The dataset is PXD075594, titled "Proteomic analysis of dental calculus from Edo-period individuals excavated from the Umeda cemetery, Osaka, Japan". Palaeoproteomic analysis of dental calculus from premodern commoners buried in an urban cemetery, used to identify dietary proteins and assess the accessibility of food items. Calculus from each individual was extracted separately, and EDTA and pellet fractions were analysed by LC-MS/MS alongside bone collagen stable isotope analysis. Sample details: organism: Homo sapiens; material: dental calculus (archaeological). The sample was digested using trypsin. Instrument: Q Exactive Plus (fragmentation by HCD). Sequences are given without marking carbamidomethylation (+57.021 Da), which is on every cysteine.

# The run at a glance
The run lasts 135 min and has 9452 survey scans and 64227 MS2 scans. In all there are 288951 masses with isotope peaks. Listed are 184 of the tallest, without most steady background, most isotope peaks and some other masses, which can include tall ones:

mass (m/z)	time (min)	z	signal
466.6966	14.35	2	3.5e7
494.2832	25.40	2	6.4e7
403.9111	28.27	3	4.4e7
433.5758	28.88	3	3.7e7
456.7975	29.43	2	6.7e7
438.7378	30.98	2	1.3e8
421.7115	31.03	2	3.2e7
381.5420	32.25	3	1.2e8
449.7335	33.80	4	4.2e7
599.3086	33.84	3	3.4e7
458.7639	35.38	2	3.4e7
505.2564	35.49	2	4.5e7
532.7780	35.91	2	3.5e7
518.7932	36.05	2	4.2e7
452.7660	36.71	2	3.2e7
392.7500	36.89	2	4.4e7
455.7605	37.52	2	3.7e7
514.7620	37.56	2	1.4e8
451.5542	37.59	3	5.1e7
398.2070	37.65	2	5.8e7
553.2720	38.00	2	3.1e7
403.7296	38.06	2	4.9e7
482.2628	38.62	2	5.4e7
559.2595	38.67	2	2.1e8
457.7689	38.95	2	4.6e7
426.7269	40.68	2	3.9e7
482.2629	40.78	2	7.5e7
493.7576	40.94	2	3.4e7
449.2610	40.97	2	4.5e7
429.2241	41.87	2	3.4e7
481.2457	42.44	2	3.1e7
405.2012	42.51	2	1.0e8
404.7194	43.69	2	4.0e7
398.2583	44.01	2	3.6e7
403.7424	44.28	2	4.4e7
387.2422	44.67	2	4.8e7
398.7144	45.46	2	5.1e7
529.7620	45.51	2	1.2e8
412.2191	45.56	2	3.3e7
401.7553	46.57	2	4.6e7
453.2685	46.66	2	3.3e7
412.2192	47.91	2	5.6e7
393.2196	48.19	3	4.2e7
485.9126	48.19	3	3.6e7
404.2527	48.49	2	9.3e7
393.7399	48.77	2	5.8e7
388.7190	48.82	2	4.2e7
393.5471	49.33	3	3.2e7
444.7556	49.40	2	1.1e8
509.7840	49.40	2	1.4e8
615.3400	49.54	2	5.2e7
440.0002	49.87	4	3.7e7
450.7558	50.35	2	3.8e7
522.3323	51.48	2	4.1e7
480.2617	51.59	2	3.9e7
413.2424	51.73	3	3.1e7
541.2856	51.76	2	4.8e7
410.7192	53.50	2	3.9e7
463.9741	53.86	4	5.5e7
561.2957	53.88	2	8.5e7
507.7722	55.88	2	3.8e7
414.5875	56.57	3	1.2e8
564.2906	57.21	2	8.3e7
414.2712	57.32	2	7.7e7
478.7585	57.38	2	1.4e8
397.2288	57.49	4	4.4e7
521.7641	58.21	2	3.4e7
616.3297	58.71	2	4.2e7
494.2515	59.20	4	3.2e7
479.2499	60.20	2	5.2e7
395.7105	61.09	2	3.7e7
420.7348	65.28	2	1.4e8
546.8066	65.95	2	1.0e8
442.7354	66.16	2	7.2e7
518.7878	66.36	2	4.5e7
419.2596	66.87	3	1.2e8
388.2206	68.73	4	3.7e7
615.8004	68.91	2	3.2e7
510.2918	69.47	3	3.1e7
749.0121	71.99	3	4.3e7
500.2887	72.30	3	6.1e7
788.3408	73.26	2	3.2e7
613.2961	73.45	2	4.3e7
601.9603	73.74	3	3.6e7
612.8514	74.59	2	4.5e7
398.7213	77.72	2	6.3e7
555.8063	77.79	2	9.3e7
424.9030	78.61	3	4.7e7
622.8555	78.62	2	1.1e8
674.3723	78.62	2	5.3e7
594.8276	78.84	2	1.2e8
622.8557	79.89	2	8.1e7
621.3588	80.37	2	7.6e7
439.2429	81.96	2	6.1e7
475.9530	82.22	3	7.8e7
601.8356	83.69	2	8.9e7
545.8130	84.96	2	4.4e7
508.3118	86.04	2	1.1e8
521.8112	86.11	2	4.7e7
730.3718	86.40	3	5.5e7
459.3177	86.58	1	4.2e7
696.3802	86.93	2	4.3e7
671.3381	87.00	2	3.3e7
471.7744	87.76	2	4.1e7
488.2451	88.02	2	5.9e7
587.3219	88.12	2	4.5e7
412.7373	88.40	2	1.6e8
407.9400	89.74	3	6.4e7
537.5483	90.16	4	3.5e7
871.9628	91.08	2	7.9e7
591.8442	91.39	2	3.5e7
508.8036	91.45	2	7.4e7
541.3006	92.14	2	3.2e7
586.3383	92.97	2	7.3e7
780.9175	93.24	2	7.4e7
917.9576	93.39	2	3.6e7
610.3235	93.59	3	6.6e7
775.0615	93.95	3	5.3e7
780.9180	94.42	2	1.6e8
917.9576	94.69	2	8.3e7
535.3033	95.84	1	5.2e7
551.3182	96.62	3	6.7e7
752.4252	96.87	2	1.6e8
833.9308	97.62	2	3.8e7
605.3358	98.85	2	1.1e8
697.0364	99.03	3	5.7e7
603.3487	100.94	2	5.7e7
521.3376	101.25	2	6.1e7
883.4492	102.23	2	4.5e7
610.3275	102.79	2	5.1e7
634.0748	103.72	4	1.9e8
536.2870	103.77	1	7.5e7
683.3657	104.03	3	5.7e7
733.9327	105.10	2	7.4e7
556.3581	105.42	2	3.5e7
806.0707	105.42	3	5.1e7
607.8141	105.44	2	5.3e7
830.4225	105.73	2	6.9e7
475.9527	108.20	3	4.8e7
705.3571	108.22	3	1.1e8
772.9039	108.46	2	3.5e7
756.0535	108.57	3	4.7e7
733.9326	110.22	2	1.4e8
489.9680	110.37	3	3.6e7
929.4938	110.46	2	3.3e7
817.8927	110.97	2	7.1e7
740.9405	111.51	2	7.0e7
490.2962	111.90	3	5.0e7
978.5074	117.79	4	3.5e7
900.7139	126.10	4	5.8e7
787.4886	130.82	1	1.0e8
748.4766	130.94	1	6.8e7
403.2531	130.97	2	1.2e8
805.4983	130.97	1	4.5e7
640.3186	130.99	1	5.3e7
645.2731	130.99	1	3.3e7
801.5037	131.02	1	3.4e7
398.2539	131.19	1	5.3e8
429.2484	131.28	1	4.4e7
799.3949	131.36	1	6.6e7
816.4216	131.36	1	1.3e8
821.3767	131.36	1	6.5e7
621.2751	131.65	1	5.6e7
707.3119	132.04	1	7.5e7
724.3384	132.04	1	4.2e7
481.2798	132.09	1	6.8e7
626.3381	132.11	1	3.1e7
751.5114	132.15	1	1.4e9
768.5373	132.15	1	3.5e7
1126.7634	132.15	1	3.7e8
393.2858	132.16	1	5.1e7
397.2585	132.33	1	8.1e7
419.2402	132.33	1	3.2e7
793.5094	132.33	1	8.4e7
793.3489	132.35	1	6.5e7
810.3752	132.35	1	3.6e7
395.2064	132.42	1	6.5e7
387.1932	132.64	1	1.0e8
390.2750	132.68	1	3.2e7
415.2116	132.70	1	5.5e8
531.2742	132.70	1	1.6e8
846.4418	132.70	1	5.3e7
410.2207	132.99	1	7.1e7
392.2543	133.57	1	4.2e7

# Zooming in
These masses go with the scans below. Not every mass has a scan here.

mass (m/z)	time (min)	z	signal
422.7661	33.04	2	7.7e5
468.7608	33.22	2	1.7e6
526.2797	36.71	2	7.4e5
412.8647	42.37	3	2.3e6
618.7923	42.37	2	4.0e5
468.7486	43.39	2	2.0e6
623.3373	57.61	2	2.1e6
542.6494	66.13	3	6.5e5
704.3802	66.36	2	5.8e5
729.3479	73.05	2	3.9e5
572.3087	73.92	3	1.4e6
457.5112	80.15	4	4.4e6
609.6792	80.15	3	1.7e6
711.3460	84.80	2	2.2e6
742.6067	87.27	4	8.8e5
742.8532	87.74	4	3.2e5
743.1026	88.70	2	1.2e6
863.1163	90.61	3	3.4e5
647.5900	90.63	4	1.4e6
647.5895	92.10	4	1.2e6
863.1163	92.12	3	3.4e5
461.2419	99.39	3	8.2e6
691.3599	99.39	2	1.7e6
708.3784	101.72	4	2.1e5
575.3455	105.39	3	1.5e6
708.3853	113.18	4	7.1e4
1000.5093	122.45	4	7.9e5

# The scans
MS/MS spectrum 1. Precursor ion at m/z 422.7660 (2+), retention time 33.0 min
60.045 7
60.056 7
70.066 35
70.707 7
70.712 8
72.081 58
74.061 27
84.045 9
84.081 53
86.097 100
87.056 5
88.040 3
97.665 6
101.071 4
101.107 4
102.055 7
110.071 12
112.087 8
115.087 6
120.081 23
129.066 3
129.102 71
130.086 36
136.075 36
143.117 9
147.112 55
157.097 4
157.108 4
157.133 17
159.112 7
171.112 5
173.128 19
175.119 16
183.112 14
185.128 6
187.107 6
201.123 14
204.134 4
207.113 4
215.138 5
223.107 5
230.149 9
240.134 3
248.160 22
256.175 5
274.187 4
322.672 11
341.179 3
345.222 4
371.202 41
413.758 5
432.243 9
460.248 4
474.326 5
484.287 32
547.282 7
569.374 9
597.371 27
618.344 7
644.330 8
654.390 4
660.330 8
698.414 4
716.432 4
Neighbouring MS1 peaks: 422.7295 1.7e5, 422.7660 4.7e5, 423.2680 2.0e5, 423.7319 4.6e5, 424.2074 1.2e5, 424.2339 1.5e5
Annotation:
ion	m/z
Imm-V	72.081
Imm-T	74.061
Imm-K-NH3	84.081
Imm-L/I	86.097
Imm-D	88.040
Imm-K	101.107
Imm-R-NH3	112.087
y1-H2O	129.102
y1-NH3	130.086
y1	147.112
internal LT	215.138
y2-H2O	230.149
y2	248.160
b2	256.175
b3	371.202
p-H2O(2+)	413.758
y4	474.326
b4	484.287
a5	569.374
b5	597.371
b6	698.414
Possible identities:
- RVDLLTK, 95%

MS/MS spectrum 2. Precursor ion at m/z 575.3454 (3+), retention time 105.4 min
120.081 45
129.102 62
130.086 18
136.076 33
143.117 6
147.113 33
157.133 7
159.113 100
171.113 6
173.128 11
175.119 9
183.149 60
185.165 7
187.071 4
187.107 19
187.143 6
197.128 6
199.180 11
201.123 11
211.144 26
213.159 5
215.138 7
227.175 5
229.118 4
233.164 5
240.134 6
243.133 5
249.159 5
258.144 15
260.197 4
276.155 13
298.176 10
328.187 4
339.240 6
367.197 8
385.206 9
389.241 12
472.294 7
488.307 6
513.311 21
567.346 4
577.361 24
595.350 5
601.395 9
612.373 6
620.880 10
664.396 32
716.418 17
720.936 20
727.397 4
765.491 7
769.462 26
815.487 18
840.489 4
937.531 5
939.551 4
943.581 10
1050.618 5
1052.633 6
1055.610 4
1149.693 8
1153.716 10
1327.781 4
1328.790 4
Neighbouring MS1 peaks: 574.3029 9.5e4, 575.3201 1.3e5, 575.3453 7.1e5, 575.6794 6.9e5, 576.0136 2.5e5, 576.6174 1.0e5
Annotation:
ion	m/z
y1-H2O	129.102
y1-NH3	130.086
y1	147.113
a2	159.113
internal LS-CO	173.128
internal PL-CO	183.149
internal LV-CO	185.165
b2	187.107
internal VP	197.128
internal LS	201.123
internal PL	211.144
internal LV	213.159
internal LE-CO	215.138
internal DL	229.118
internal LE	243.133
y2-H2O	258.144
y2	276.155
internal PLS	298.176
internal VDL	328.187
internal PLK	339.240
internal PLSS	385.206
y3	389.241
y8(2+)	472.294
y4	488.307
y14(3+)	513.311
y10(2+)	577.361
y5	601.395
y11(2+)	620.880
y12(2+)	664.396
y6	716.418
y13(2+)	720.936
y14(2+)	769.462
y7	815.487
y8	943.581
y10	1153.716
y12	1327.781
y12 iso1	1328.790
Possible identities:
- SVPLSSPLKVDLVLEK, 99%

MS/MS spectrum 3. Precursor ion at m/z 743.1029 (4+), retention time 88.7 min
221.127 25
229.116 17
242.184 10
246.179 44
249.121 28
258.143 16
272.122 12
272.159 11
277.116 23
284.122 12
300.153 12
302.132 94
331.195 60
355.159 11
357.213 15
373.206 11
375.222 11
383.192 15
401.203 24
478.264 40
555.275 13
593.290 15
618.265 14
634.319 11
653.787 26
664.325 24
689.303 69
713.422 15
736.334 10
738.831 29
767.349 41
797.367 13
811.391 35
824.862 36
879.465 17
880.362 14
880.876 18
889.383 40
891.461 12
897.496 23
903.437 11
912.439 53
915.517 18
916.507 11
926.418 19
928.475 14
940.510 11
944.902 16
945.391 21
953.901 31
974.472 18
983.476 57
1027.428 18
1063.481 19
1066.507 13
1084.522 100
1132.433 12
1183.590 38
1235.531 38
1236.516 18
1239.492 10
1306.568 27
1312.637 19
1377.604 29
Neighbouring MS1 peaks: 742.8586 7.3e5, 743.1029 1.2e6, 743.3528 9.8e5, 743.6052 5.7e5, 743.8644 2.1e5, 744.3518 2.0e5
Annotation:
ion	m/z
internal TF-CO	221.127
internal VE	229.116
b2	242.184
y2	246.179
internal TF	249.121
internal KE	258.143
internal DGV	272.122
internal GLT	272.159
internal FE	277.116
internal EGL	300.153
b7(2+)	357.213
y3	375.222
internal EGLT	401.203
y10(2+)	618.265
y5	634.319
y11(2+)	653.787
y12(2+)	689.303
b7	713.422
y13(2+)	738.831
y14(2+)	767.349
y15(2+)	824.862
y16-NH3(2+)	880.876
y16(2+)	889.383
b9-H2O	897.496
b9	915.517
y7	926.418
y17-H2O(2+)	944.902
y17-NH3(2+)	945.391
y17(2+)	953.901
y18(2+)	1027.428
y8	1063.481
y10	1235.531
y11	1306.568
y12	1377.604
Possible identities:
- IKEGLTATTFEEDGVAAGN[+0.9840]HEYCVEVK picked at isotope +1, 90%

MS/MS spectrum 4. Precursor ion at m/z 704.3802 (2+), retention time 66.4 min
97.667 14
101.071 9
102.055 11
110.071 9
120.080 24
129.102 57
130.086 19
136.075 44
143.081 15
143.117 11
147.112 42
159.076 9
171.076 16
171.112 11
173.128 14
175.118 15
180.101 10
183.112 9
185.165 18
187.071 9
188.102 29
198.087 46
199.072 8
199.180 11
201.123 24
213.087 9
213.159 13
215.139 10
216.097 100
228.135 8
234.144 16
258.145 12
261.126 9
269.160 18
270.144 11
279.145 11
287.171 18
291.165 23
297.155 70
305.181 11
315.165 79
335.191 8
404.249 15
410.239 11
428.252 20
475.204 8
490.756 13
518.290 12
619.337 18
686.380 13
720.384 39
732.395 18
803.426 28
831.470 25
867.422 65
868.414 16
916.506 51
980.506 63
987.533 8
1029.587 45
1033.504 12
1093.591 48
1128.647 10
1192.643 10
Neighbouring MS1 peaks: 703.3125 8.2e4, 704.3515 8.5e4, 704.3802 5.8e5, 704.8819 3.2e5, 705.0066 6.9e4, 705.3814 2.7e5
Annotation:
ion	m/z
y1-H2O	129.102
y1-NH3	130.086
internal LG-CO	143.117
y1	147.112
internal LG	171.112
internal TV-CO	173.128
internal TV-H2O	183.112
internal VI-CO	185.165
a2	188.102
b2-H2O	198.087
b2-NH3	199.072
internal TV	201.123
internal VI	213.159
b2	216.097
internal NL	228.135
y2	234.144
internal LGS	258.145
internal IM[+15.9949]	261.126
a3	287.171
y3	291.165
b3-H2O	297.155
b3	315.165
y4	404.249
b4-H2O	410.239
b4	428.252
y9(2+)	490.756
y5	518.290
y6	619.337
y7	720.384
y8-CH4SO	803.426
y8	867.422
y9-CH4SO	916.506
y9	980.506
y10-CH4SO	1029.587
y10	1093.591
Possible identities:
- NTVIIM[+15.9949]TTNLGSK, 99%

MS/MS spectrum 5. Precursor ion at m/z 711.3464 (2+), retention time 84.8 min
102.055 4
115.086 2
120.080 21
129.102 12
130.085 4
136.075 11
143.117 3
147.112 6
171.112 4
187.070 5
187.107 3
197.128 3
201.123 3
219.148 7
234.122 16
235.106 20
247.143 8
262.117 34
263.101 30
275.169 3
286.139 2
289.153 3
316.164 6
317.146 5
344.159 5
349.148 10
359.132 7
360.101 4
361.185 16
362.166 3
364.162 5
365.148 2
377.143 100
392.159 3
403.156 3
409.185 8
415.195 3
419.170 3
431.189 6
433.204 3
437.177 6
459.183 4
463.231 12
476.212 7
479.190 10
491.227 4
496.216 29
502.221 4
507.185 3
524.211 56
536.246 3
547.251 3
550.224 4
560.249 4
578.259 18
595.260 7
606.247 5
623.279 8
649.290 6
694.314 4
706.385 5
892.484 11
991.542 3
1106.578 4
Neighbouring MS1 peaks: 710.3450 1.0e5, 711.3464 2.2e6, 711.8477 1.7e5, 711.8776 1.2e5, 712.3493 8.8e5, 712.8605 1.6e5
Annotation:
ion	m/z
Imm-E	102.055
Imm-F	120.080
y1-H2O	129.102
y1-NH3	130.085
y1	147.112
b2	187.070
y2-NH3	201.123
y3	275.169
y7	706.385
y9	892.484
y11	1106.578
Possible identities:
- AN[+0.9840]EDVSVNFGLGAK, 80%

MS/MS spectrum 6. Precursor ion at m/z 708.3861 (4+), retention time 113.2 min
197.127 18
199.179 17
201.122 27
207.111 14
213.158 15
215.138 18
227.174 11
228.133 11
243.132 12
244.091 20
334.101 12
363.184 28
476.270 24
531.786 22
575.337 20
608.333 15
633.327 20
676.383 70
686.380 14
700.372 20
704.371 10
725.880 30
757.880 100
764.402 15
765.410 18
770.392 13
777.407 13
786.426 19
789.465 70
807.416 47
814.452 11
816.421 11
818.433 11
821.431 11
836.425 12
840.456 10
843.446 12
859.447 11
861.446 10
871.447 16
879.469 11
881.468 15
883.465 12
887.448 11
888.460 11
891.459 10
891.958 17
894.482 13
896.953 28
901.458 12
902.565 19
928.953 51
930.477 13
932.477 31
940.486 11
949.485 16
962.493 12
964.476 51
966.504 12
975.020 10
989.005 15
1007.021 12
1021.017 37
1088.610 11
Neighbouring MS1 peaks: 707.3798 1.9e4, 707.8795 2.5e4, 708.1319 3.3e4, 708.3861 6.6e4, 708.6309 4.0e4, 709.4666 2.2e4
Annotation:
ion	m/z
internal LT-H2O	197.127
internal LI-CO	199.179
internal TV	201.122
internal VL	213.158
internal LT	215.138
internal LI	227.174
internal VQ	228.133
internal EL	243.132
internal QD	244.091
y3	363.184
y4	476.270
y5	575.337
b10(2+)	608.333
y6	676.383
b12(2+)	700.372
b13(2+)	757.880
y7	789.465
b14(2+)	807.416
b15(2+)	871.447
y8	902.565
b16(2+)	928.953
b17(2+)	964.476
b18(2+)	1021.017
y10	1088.610
Possible identities:
- IARVEELTRM[+15.9949]PSDVQDALITVLSEK picked at isotope +1, 90%

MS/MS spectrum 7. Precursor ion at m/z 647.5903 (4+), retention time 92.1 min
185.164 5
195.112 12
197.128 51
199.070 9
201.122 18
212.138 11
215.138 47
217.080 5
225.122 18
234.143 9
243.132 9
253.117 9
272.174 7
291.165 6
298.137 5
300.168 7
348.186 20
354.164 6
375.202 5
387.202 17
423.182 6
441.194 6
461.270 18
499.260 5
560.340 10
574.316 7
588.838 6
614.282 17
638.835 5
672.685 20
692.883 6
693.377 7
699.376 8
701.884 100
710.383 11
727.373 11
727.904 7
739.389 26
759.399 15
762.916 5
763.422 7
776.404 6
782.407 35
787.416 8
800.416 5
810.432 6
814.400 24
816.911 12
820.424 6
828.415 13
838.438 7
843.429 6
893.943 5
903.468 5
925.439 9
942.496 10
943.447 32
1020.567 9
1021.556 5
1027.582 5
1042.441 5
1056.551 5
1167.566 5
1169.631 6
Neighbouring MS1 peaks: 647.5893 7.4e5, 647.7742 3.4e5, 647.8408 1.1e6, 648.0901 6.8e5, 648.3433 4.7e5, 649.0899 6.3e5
Annotation:
ion	m/z
internal ES-H2O	199.070
internal SL	201.122
a2	215.138
internal ES	217.080
b2-H2O	225.122
y2	234.143
b2	243.132
y3	291.165
y4	348.186
b3-H2O	354.164
b4-H2O	441.194
y5	461.270
y6	560.340
y11(2+)	588.838
y19(3+)	672.685
y13-H2O(2+)	692.883
y13-NH3(2+)	693.377
y13(2+)	701.884
y20(3+)	710.383
y21(3+)	739.389
y14(2+)	759.399
y22(3+)	782.407
y15(2+)	816.911
b8-H2O	838.438
y10	1020.567
y20-NH3(2+)	1056.551
b11-H2O	1167.566
Possible identities:
- EIESLGRAVN[+0.9840]N[+0.9840]PERPYTVVLGGSK, 98%

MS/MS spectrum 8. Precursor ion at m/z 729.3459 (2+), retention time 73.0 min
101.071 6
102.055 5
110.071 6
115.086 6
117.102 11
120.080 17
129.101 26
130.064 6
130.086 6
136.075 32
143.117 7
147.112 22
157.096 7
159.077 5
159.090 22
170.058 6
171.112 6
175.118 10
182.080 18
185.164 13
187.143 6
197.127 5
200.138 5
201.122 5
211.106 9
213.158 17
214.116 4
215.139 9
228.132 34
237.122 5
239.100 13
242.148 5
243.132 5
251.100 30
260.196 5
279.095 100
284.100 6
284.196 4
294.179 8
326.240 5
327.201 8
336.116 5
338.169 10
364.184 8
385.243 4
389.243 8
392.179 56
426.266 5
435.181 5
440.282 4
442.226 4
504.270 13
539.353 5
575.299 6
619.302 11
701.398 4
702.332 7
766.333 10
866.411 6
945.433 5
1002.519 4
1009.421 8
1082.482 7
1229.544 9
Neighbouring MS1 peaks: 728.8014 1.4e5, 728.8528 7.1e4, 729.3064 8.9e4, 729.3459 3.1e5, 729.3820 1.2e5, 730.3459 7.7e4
Annotation:
ion	m/z
Imm-Q	101.071
Imm-E	102.055
Imm-F	120.080
y1-H2O	129.101
y1-NH3	130.086
Imm-Y	136.075
y1	147.112
a2	200.138
b2-NH3	211.106
b2	228.132
y2	260.196
y3	389.243
y5	575.299
y7	866.411
y9	1082.482
y10	1229.544
Possible identities:
- VQFTDYQDAELK picked at isotope +1, 90%

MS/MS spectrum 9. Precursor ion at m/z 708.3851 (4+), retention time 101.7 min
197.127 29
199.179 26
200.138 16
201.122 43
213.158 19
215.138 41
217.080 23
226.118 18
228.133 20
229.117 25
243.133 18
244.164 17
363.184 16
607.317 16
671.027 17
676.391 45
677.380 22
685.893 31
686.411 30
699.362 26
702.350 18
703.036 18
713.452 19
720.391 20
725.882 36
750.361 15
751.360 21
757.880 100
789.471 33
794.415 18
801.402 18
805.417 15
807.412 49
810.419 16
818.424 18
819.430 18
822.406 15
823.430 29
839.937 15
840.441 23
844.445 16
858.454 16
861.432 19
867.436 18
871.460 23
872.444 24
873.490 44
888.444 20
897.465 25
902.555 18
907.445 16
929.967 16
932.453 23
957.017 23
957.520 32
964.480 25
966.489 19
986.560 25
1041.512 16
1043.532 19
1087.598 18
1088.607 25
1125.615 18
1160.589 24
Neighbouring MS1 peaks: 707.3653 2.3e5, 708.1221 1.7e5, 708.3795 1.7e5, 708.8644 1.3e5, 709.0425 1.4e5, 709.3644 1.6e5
Annotation:
ion	m/z
y3	363.184
y6	676.391
b13(2+)	757.880
y7	789.471
b14(2+)	807.412
b15(2+)	871.460
y16-H2O(2+)	872.444
y8	902.555
b17(2+)	964.480
y10	1088.607
Possible identities:
- IARVEELTRM[+15.9949]PSDVQDALITVLSEK picked at isotope +1, 85%

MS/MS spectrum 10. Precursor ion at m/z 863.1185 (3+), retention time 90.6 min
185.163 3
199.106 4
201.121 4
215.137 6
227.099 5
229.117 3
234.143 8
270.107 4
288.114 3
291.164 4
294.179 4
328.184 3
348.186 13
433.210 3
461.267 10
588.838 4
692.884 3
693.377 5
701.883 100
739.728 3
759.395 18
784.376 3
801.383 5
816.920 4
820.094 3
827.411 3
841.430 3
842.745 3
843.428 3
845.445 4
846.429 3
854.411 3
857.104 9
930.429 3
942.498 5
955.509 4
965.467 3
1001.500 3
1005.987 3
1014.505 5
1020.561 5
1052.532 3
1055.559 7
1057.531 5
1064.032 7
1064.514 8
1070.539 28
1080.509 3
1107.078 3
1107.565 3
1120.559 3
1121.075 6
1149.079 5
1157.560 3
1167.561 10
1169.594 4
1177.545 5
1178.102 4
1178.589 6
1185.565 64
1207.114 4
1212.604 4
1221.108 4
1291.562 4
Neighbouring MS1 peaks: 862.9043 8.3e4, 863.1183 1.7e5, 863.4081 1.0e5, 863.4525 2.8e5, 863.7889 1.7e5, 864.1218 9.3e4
Same neutral mass as scan 7, in a different charge state. The peaks in common include that scan's y3, y4, y5, y10, y11(2+), y13(2+), y14(2+) and y15(2+).
Annotation:
ion	m/z
internal PE-CO	199.106
internal SL	201.121
a2	215.137
internal PE	227.099
y2	234.143
y3	291.164
y4	348.186
y5	461.267
y11(2+)	588.838
y13-H2O(2+)	692.884
y13-NH3(2+)	693.377
y13(2+)	701.883
y14(2+)	759.395
b14(2+)	784.376
y15(2+)	816.920
y23(3+)	820.094
p-H2O(3+)	857.104
b9	955.509
b18-NH3(2+)	1005.987
b18(2+)	1014.505
y10	1020.561
b10-H2O	1052.532
b19(2+)	1064.032
b10	1070.539
b20(2+)	1120.559
b21(2+)	1149.079
b11-H2O	1167.561
b11	1185.565
b23-NH3(2+)	1212.604
b23(2+)	1221.108
Possible identities:
- EIESLGRAVN[+0.9840]N[+0.9840]PERPYTVVLGGSK, 90%

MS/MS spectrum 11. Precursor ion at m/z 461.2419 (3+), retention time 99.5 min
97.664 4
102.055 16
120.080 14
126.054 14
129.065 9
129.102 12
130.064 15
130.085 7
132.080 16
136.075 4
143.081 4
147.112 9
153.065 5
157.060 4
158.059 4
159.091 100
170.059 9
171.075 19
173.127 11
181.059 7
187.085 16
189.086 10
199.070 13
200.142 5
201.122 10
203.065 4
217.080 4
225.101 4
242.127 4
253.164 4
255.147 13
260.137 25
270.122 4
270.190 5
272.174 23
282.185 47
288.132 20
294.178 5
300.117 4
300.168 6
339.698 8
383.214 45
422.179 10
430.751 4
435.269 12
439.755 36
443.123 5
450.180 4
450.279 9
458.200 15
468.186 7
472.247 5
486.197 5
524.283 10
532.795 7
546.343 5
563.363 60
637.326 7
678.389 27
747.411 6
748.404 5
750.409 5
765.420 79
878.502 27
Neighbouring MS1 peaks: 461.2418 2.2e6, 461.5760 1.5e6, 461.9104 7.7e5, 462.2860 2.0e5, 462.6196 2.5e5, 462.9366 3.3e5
Annotation:
ion	m/z
a1	102.055
Imm-F	120.080
y1-H2O	129.102
y1-NH3	130.085
y1	147.112
Imm-W	159.091
internal LS-CO	173.127
a2	189.086
b2-H2O	199.070
internal LS	201.122
internal SD	203.065
b2	217.080
internal TW-CO	260.137
internal TW-H2O	270.122
internal LR	270.190
internal WL-CO	272.174
y4(2+)	282.185
internal TW	288.132
y2	294.178
b3-H2O	300.117
internal WL	300.168
y5(2+)	339.698
y6(2+)	383.214
y7-H2O(2+)	430.751
y7(2+)	439.755
y3	450.279
internal SDLR	472.247
b4-H2O	486.197
y8-NH3(2+)	524.283
y8(2+)	532.795
y4	563.363
y5	678.389
y6-H2O	747.411
y6	765.420
y7	878.502
Possible identities:
- ESTWLSDLRFK, 99%

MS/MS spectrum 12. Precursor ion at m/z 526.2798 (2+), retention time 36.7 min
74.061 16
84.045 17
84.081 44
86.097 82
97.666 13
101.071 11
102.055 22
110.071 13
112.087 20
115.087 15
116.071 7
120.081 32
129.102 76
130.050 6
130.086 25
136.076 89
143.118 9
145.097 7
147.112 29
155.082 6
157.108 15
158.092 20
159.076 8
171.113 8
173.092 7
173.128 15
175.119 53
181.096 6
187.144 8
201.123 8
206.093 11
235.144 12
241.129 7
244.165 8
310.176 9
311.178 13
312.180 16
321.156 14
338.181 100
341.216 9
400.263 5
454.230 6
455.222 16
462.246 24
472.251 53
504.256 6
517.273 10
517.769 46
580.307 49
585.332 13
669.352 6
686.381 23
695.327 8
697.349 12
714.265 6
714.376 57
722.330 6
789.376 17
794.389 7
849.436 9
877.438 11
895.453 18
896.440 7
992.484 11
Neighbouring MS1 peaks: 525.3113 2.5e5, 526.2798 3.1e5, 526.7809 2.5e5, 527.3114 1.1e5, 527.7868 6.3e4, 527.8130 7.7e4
Annotation:
ion	m/z
Imm-T	74.061
Imm-E-H2O	84.045
Imm-L/I	86.097
Imm-E	102.055
Imm-R-NH3	112.087
Imm-Y	136.076
y1-H2O	157.108
y1-NH3	158.092
internal TV-CO	173.128
y1	175.119
internal TV	201.123
b2-NH3	241.129
y2-NH3	321.156
y2	338.181
b4-NH3	455.222
b4	472.251
p-H2O(2+)	517.273
p-NH3(2+)	517.769
y4	580.307
b5	585.332
a6	686.381
y5	695.327
b6-NH3	697.349
b6	714.376
b7	877.438
y7	895.453
Possible identities:
- RTVDLEYR, 99%

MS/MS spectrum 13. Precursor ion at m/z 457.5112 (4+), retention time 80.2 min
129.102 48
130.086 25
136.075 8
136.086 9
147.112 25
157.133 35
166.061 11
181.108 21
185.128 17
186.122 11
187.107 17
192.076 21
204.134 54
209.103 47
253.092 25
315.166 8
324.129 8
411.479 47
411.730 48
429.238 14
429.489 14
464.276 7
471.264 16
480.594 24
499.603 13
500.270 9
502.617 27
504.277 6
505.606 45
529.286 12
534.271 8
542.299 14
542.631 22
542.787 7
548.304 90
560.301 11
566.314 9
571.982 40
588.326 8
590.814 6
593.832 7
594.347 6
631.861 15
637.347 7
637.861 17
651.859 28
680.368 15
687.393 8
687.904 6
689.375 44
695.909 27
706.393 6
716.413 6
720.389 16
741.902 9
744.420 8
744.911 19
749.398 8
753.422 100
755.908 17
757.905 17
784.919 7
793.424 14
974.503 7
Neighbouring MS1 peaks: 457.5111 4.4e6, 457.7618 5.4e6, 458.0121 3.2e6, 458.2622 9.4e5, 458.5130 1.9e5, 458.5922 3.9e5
Annotation:
ion	m/z
y1-H2O	129.102
y1-NH3	130.086
Imm-Y	136.075
y1	147.112
a2	157.133
internal AH-CO	181.108
b2	185.128
y2-H2O	186.122
y2-NH3	187.107
y2	204.134
internal AH	209.103
internal HD	253.092
y3-H2O	315.166
internal AHD	324.129
y14(4+)	411.479
y14(4+) iso1	411.730
y15(4+)	429.238
y15(4+) iso1	429.489
y12(3+)	464.276
y13(3+)	502.617
y14(3+)	548.304
y15(3+)	571.982
y10-NH3(2+)	588.326
y11-NH3(2+)	637.861
y12-NH3(2+)	687.393
y12(2+)	695.909
y13-H2O(2+)	744.420
y13-NH3(2+)	744.911
y13(2+)	753.422
Possible identities:
- IAHDVVRSAYRIIEGK, 90%

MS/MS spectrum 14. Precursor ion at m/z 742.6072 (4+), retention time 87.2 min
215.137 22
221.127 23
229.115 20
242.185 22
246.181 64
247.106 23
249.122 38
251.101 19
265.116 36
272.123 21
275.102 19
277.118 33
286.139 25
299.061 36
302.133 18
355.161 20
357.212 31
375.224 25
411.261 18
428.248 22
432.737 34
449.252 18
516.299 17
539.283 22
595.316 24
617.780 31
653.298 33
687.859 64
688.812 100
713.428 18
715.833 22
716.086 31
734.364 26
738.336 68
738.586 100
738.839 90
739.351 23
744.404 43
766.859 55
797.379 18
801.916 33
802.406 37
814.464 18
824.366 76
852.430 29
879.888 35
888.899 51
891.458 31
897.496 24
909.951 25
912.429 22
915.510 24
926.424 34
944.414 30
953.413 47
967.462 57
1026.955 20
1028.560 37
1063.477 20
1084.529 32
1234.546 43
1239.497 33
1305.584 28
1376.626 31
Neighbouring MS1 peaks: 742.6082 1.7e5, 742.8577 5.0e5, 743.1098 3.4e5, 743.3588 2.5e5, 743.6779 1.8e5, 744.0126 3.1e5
Annotation:
ion	m/z
internal LT	215.137
internal TF-CO	221.127
internal VE	229.115
b2	242.185
y2	246.181
internal TF	249.122
internal DGV	272.123
internal FE	277.118
y8(3+)	355.161
b7(2+)	357.212
y3	375.224
b4	428.248
b9-H2O(2+)	449.252
y10(2+)	617.780
y11(2+)	653.298
y12(2+)	688.812
b7	713.428
y13(2+)	738.336
y13(2+) iso1	738.839
y14(2+)	766.859
y6	797.379
b8	814.464
y15(2+)	824.366
y16-H2O(2+)	879.888
y16(2+)	888.899
b9-H2O	897.496
b9	915.510
y7	926.424
y17-H2O(2+)	944.414
y17(2+)	953.413
y18(2+)	1026.955
y8	1063.477
y10	1234.546
y11	1305.584
y12	1376.626
Possible identities:
- IKEGLTATTFEEDGVAAGNHEYCVEVK, 99%

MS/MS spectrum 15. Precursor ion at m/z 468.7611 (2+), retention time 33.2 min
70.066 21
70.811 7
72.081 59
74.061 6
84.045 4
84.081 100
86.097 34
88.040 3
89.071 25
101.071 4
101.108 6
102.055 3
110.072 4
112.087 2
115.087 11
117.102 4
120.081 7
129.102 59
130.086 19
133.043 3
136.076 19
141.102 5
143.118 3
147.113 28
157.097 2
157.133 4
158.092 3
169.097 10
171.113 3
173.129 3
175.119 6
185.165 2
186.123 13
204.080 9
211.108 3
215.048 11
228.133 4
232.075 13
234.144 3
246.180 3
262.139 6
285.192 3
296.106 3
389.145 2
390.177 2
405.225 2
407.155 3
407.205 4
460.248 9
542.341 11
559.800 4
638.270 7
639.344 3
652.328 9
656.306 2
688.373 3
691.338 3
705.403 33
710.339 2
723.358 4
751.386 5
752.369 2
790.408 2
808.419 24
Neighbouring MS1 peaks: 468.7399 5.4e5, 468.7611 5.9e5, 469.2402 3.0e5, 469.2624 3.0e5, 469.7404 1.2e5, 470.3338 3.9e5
Annotation: -
Possible identities: none found

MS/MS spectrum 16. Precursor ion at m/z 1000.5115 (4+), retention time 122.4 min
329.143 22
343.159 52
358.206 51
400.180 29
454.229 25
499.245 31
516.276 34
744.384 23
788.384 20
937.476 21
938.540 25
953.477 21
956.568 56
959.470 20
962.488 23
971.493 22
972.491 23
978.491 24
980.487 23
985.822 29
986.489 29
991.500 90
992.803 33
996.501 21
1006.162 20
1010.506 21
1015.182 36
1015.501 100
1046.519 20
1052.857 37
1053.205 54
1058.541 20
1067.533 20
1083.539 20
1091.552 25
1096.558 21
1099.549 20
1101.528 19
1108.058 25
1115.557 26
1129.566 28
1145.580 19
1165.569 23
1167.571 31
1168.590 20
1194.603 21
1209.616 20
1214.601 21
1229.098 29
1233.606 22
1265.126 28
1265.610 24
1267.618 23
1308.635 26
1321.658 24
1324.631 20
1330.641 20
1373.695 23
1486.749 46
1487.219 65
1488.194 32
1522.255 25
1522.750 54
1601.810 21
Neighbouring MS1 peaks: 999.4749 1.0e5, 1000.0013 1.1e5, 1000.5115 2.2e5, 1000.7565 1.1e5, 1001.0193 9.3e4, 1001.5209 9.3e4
Annotation:
ion	m/z
internal VDN	329.143
internal NDI	343.159
y3	358.206
b4	400.180
b5	499.245
y5	516.276
y7	744.384
b9-NH3	937.476
y17(2+)	972.491
y27(3+)	991.500
y28(3+)	1015.182
y29(3+)	1052.857
y10-H2O	1115.557
b12-H2O	1233.606
y24-NH3(2+)	1308.635
y25(2+)	1373.695
y27(2+)	1486.749
y28(2+)	1522.255
y28(2+) iso1	1522.750
Possible identities:
- AVDNVNDIIAPEIIGFDAADQRGLDQLM[+15.9949]IELDGTPNK picked at isotope +2, 80%

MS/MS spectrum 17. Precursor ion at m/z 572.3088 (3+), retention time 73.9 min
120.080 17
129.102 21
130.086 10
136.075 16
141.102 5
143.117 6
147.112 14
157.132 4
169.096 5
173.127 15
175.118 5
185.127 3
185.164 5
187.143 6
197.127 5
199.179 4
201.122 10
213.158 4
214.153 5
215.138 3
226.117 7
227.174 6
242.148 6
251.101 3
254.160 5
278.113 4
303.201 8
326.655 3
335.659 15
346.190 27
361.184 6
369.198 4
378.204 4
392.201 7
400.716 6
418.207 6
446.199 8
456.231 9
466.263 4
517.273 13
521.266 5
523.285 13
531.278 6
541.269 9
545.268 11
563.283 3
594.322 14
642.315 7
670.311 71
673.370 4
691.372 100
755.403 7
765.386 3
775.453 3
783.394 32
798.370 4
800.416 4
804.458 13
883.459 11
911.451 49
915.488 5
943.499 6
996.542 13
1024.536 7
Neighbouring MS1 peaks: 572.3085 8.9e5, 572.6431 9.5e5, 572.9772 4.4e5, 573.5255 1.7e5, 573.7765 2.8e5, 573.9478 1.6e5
Annotation:
ion	m/z
y1-H2O	129.102
y1-NH3	130.086
Imm-Y	136.075
internal PA-CO	141.102
y1	147.112
internal PA	169.096
internal IQ-CO	214.153
internal PAG	226.117
internal IQ	242.148
b2	254.160
internal GYG	278.113
y3	303.201
b6-H2O(2+)	326.655
b6(2+)	335.659
y7(2+)	346.190
b7(2+)	392.201
internal PAGYG	446.199
b8(2+)	456.231
y4	466.263
y5	523.285
b5	541.269
internal PAGYGV	545.268
y6	594.322
a6	642.315
b6	670.311
y7	691.372
a7	755.403
b7-H2O	765.386
b7	783.394
y15-H2O(2+)	800.416
y8	804.458
a8	883.459
b8	911.451
y9-NH3	915.488
a9	996.542
b9	1024.536
Possible identities:
- PRTGEEIQIPAGYGVK, 99%

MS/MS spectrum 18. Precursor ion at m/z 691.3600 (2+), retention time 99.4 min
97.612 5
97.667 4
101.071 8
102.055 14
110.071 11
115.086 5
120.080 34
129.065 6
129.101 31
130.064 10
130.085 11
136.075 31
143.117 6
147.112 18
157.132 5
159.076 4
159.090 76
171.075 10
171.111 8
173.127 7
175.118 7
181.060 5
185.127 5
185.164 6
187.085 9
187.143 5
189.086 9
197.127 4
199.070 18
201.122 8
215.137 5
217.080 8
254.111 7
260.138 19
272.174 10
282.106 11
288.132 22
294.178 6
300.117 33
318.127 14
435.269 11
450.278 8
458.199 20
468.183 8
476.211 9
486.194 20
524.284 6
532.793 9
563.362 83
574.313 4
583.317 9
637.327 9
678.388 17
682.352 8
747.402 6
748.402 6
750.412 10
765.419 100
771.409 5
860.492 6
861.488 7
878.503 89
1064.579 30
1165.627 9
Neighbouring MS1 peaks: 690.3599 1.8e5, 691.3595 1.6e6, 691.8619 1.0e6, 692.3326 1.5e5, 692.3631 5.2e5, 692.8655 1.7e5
The same neutral mass as scan 11, in a different charge state and at about the same time. Recurring here: scan 11's y1, y2, y3, y4, y5, y6, y7 and y8(2+).
Annotation:
ion	m/z
a1	102.055
Imm-F	120.080
y1-H2O	129.101
y1-NH3	130.085
y1	147.112
Imm-W	159.090
internal LS-CO	173.127
a2	189.086
b2-H2O	199.070
internal LS	201.122
b2	217.080
internal TW-CO	260.138
internal TW	288.132
y2	294.178
b3-H2O	300.117
b3	318.127
y3	450.278
b4-H2O	486.194
y8-NH3(2+)	524.284
y8(2+)	532.793
y4	563.362
y9-H2O(2+)	574.313
y9(2+)	583.317
y5	678.388
p-H2O(2+)	682.352
y6-H2O	747.402
y6	765.419
y7-H2O	860.492
y7	878.503
y8	1064.579
y9	1165.627
Possible identities:
- ESTWLSDLRFK, 99%

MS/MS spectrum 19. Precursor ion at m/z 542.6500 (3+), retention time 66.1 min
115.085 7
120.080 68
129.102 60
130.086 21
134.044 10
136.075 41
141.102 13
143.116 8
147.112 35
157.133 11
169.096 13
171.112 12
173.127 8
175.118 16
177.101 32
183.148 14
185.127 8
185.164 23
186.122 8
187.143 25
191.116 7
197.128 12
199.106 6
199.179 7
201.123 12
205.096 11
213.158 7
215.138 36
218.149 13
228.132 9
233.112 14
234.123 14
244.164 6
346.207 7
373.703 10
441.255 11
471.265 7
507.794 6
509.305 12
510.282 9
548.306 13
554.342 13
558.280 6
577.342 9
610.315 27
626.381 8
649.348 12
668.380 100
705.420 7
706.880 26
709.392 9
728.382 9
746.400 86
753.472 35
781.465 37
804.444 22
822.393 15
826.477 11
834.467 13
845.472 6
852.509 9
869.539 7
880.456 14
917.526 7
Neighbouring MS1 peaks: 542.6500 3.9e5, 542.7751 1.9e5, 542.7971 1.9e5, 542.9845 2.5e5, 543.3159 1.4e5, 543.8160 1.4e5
Annotation:
ion	m/z
y1-H2O	129.102
y1-NH3	130.086
y1	147.112
b4-NH3(2+)	177.101
y2-NH3	201.123
y2	218.149
y4	346.207
y8(2+)	373.703
b5	441.255
y10-NH3(2+)	471.265
y6	548.306
b6	554.342
y7	649.348
b7	668.380
y8	746.400
a8	753.472
b8	781.465
y9	845.472
Possible identities:
- ARAAALNIVPTTTGAAK, 99%

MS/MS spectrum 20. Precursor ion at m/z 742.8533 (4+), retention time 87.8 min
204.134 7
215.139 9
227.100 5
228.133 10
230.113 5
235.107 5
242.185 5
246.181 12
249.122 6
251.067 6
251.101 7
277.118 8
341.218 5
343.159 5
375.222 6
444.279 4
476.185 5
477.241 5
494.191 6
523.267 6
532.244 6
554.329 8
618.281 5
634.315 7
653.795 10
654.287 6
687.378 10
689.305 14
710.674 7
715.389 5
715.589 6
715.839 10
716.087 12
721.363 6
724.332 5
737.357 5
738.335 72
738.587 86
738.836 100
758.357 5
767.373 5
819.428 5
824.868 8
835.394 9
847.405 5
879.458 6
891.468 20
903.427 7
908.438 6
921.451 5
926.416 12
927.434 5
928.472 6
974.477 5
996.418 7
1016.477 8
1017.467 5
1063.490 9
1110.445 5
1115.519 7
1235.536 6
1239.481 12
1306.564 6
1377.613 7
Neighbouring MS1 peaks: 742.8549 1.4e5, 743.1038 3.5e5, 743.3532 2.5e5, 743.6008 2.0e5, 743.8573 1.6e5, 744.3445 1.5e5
Relative to scan 14, the neutral mass is about 0.98 Da heavier. The peaks in common include that scan's b2, y2, y3, y7 and y8. Shifted by that mass, divided by the ion's charge: that scan's y10 to 1235.536, y10(2+) to 618.281, y11 to 1306.564, y11(2+) to 653.795, y12 to 1377.613.
Annotation:
ion	m/z
internal LT	215.139
internal GVA	228.133
b2	242.185
y2	246.181
internal TF	249.122
internal FE	277.118
internal DGVA	343.159
y3	375.222
y8(2+)	532.244
y10(2+)	618.281
y5	634.315
y11(2+)	653.795
y12(2+)	689.305
p-H2O(4+)	738.335
p-NH3(4+)	738.587
y13(2+)	738.836
y14-H2O(2+)	758.357
y15(2+)	824.868
y7	926.416
y8	1063.490
y10	1235.536
y11	1306.564
y12	1377.613
Possible identities:
- IKEGLTATTFEEDGVAAGN[+0.9840]HEYCVEVK, 85%

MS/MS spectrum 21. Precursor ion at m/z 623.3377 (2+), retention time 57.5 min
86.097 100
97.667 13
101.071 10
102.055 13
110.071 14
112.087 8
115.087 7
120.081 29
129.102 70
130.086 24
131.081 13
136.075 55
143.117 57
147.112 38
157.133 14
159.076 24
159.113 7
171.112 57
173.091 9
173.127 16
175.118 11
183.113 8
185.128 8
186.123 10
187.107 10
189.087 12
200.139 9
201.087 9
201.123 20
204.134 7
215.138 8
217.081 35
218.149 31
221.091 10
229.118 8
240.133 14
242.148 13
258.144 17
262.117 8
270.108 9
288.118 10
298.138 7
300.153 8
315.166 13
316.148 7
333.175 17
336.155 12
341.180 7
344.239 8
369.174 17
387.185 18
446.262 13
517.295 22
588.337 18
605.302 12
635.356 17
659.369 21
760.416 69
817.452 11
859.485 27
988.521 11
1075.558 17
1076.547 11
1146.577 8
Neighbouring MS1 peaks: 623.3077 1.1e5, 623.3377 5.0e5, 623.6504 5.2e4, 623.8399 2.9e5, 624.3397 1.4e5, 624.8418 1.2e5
Annotation:
ion	m/z
Imm-L/I	86.097
Imm-E	102.055
y1-H2O	129.102
y1-NH3	130.086
internal AS-CO	131.081
a2	143.117
y1	147.112
internal AL-CO	157.133
internal AS	159.076
b2	171.112
internal TA	173.091
internal AL	185.128
internal SE-CO	189.087
y2-H2O	200.139
y2-NH3	201.123
internal SE	217.081
y2	218.149
internal EV	229.118
b3-H2O	240.133
b3	258.144
internal ASE-H2O	270.108
internal ASE	288.118
internal ALD	300.153
y3-H2O	315.166
y3-NH3	316.148
y3	333.175
b4-H2O	369.174
b4	387.185
y4	446.262
y5	517.295
y6	588.337
y7	659.369
y8	760.416
y9	859.485
y10	988.521
y11	1075.558
Possible identities:
- VASEVTAAALDAK, 99%

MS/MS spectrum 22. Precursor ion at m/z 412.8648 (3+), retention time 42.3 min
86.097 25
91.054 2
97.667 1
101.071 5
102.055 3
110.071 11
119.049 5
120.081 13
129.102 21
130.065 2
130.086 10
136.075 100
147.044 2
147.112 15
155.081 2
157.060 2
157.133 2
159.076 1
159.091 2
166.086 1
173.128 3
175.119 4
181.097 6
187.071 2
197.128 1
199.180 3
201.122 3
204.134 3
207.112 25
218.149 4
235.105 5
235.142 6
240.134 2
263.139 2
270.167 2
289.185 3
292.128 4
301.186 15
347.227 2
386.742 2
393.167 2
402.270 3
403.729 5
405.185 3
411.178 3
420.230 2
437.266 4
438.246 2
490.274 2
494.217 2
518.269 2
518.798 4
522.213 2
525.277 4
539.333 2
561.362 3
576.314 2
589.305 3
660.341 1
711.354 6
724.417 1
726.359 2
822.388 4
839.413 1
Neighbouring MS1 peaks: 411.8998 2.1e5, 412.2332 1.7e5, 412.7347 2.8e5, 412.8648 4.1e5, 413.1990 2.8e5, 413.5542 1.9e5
Annotation:
ion	m/z
Imm-Q	101.071
Imm-H	110.071
y1-H2O	129.102
y1-NH3	130.086
Imm-Y	136.075
y1	147.112
internal PG	155.081
Imm-W	159.091
y2	204.134
a2	207.112
b2	235.105
y5(2+)	263.139
internal YQ	292.128
y3	301.186
internal WSH-H2O	393.167
internal WSH	411.178
y4	438.246
y5	525.277
y6	711.354
y7-NH3	822.388
y7	839.413
Possible identities:
- YAYQWSHPGK, 99%

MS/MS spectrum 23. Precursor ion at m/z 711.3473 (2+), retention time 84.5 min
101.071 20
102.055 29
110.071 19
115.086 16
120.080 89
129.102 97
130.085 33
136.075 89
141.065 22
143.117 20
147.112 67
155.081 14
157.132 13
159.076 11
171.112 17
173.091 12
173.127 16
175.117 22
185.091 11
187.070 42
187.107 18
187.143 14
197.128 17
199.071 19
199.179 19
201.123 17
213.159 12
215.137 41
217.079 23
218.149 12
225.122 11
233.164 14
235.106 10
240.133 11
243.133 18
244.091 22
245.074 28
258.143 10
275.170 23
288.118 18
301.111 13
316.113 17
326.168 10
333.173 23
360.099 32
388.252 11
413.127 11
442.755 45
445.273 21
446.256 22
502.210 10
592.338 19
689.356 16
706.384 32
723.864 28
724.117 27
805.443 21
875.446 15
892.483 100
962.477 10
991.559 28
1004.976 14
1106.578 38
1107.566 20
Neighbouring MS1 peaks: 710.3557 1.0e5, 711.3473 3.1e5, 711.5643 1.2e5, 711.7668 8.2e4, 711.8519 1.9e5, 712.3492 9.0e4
Annotation:
ion	m/z
Imm-E	102.055
Imm-F	120.080
y1-H2O	129.102
y1-NH3	130.085
internal GL-CO	143.117
y1	147.112
a2	159.076
internal GL	171.112
b2	187.070
internal VS	187.107
y2-NH3	201.123
internal N[+0.9840]E-CO	217.079
y2	218.149
internal N[+0.9840]E	245.074
y3-NH3	258.143
y3	275.170
a3	288.118
b3	316.113
internal N[+0.9840]ED	360.099
y4	388.252
b4-H2O	413.127
y5	445.273
y6	592.338
y7-NH3	689.356
y7	706.384
y8	805.443
y9	892.483
y10	991.559
y11	1106.578
Possible identities:
- AN[+0.9840]EDVSVNFGLGAK, 98%

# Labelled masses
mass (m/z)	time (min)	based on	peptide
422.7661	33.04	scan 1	RVDLLTK
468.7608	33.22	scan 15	unknown
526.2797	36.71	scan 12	RTVDLEYR
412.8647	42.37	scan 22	YAYQWSHPGK
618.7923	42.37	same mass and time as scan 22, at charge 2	YAYQWSHPGK
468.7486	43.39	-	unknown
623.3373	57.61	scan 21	VASEVTAAALDAK
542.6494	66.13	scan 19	ARAAALNIVPTTTGAAK
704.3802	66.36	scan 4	NTVIIM[+15.9949]TTNLGSK
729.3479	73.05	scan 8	VQFTDYQDAELK picked at isotope +1
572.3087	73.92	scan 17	PRTGEEIQIPAGYGVK
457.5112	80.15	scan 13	IAHDVVRSAYRIIEGK
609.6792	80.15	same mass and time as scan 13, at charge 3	IAHDVVRSAYRIIEGK
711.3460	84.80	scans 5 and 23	AN[+0.9840]EDVSVNFGLGAK
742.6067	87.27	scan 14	IKEGLTATTFEEDGVAAGNHEYCVEVK
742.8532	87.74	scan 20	IKEGLTATTFEEDGVAAGN[+0.9840]HEYCVEVK
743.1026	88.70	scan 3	IKEGLTATTFEEDGVAAGN[+0.9840]HEYCVEVK picked at isotope +1
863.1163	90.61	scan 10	EIESLGRAVN[+0.9840]N[+0.9840]PERPYTVVLGGSK
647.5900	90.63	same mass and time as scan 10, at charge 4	EIESLGRAVN[+0.9840]N[+0.9840]PERPYTVVLGGSK
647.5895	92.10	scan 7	EIESLGRAVN[+0.9840]N[+0.9840]PERPYTVVLGGSK
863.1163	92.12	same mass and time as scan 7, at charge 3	EIESLGRAVN[+0.9840]N[+0.9840]PERPYTVVLGGSK
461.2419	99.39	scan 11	ESTWLSDLRFK
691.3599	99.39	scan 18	ESTWLSDLRFK
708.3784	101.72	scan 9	IARVEELTRM[+15.9949]PSDVQDALITVLSEK picked at isotope +1
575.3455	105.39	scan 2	SVPLSSPLKVDLVLEK
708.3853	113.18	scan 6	IARVEELTRM[+15.9949]PSDVQDALITVLSEK picked at isotope +1
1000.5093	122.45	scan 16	AVDNVNDIIAPEIIGFDAADQRGLDQLM[+15.9949]IELDGTPNK picked at isotope +2 (uncertain)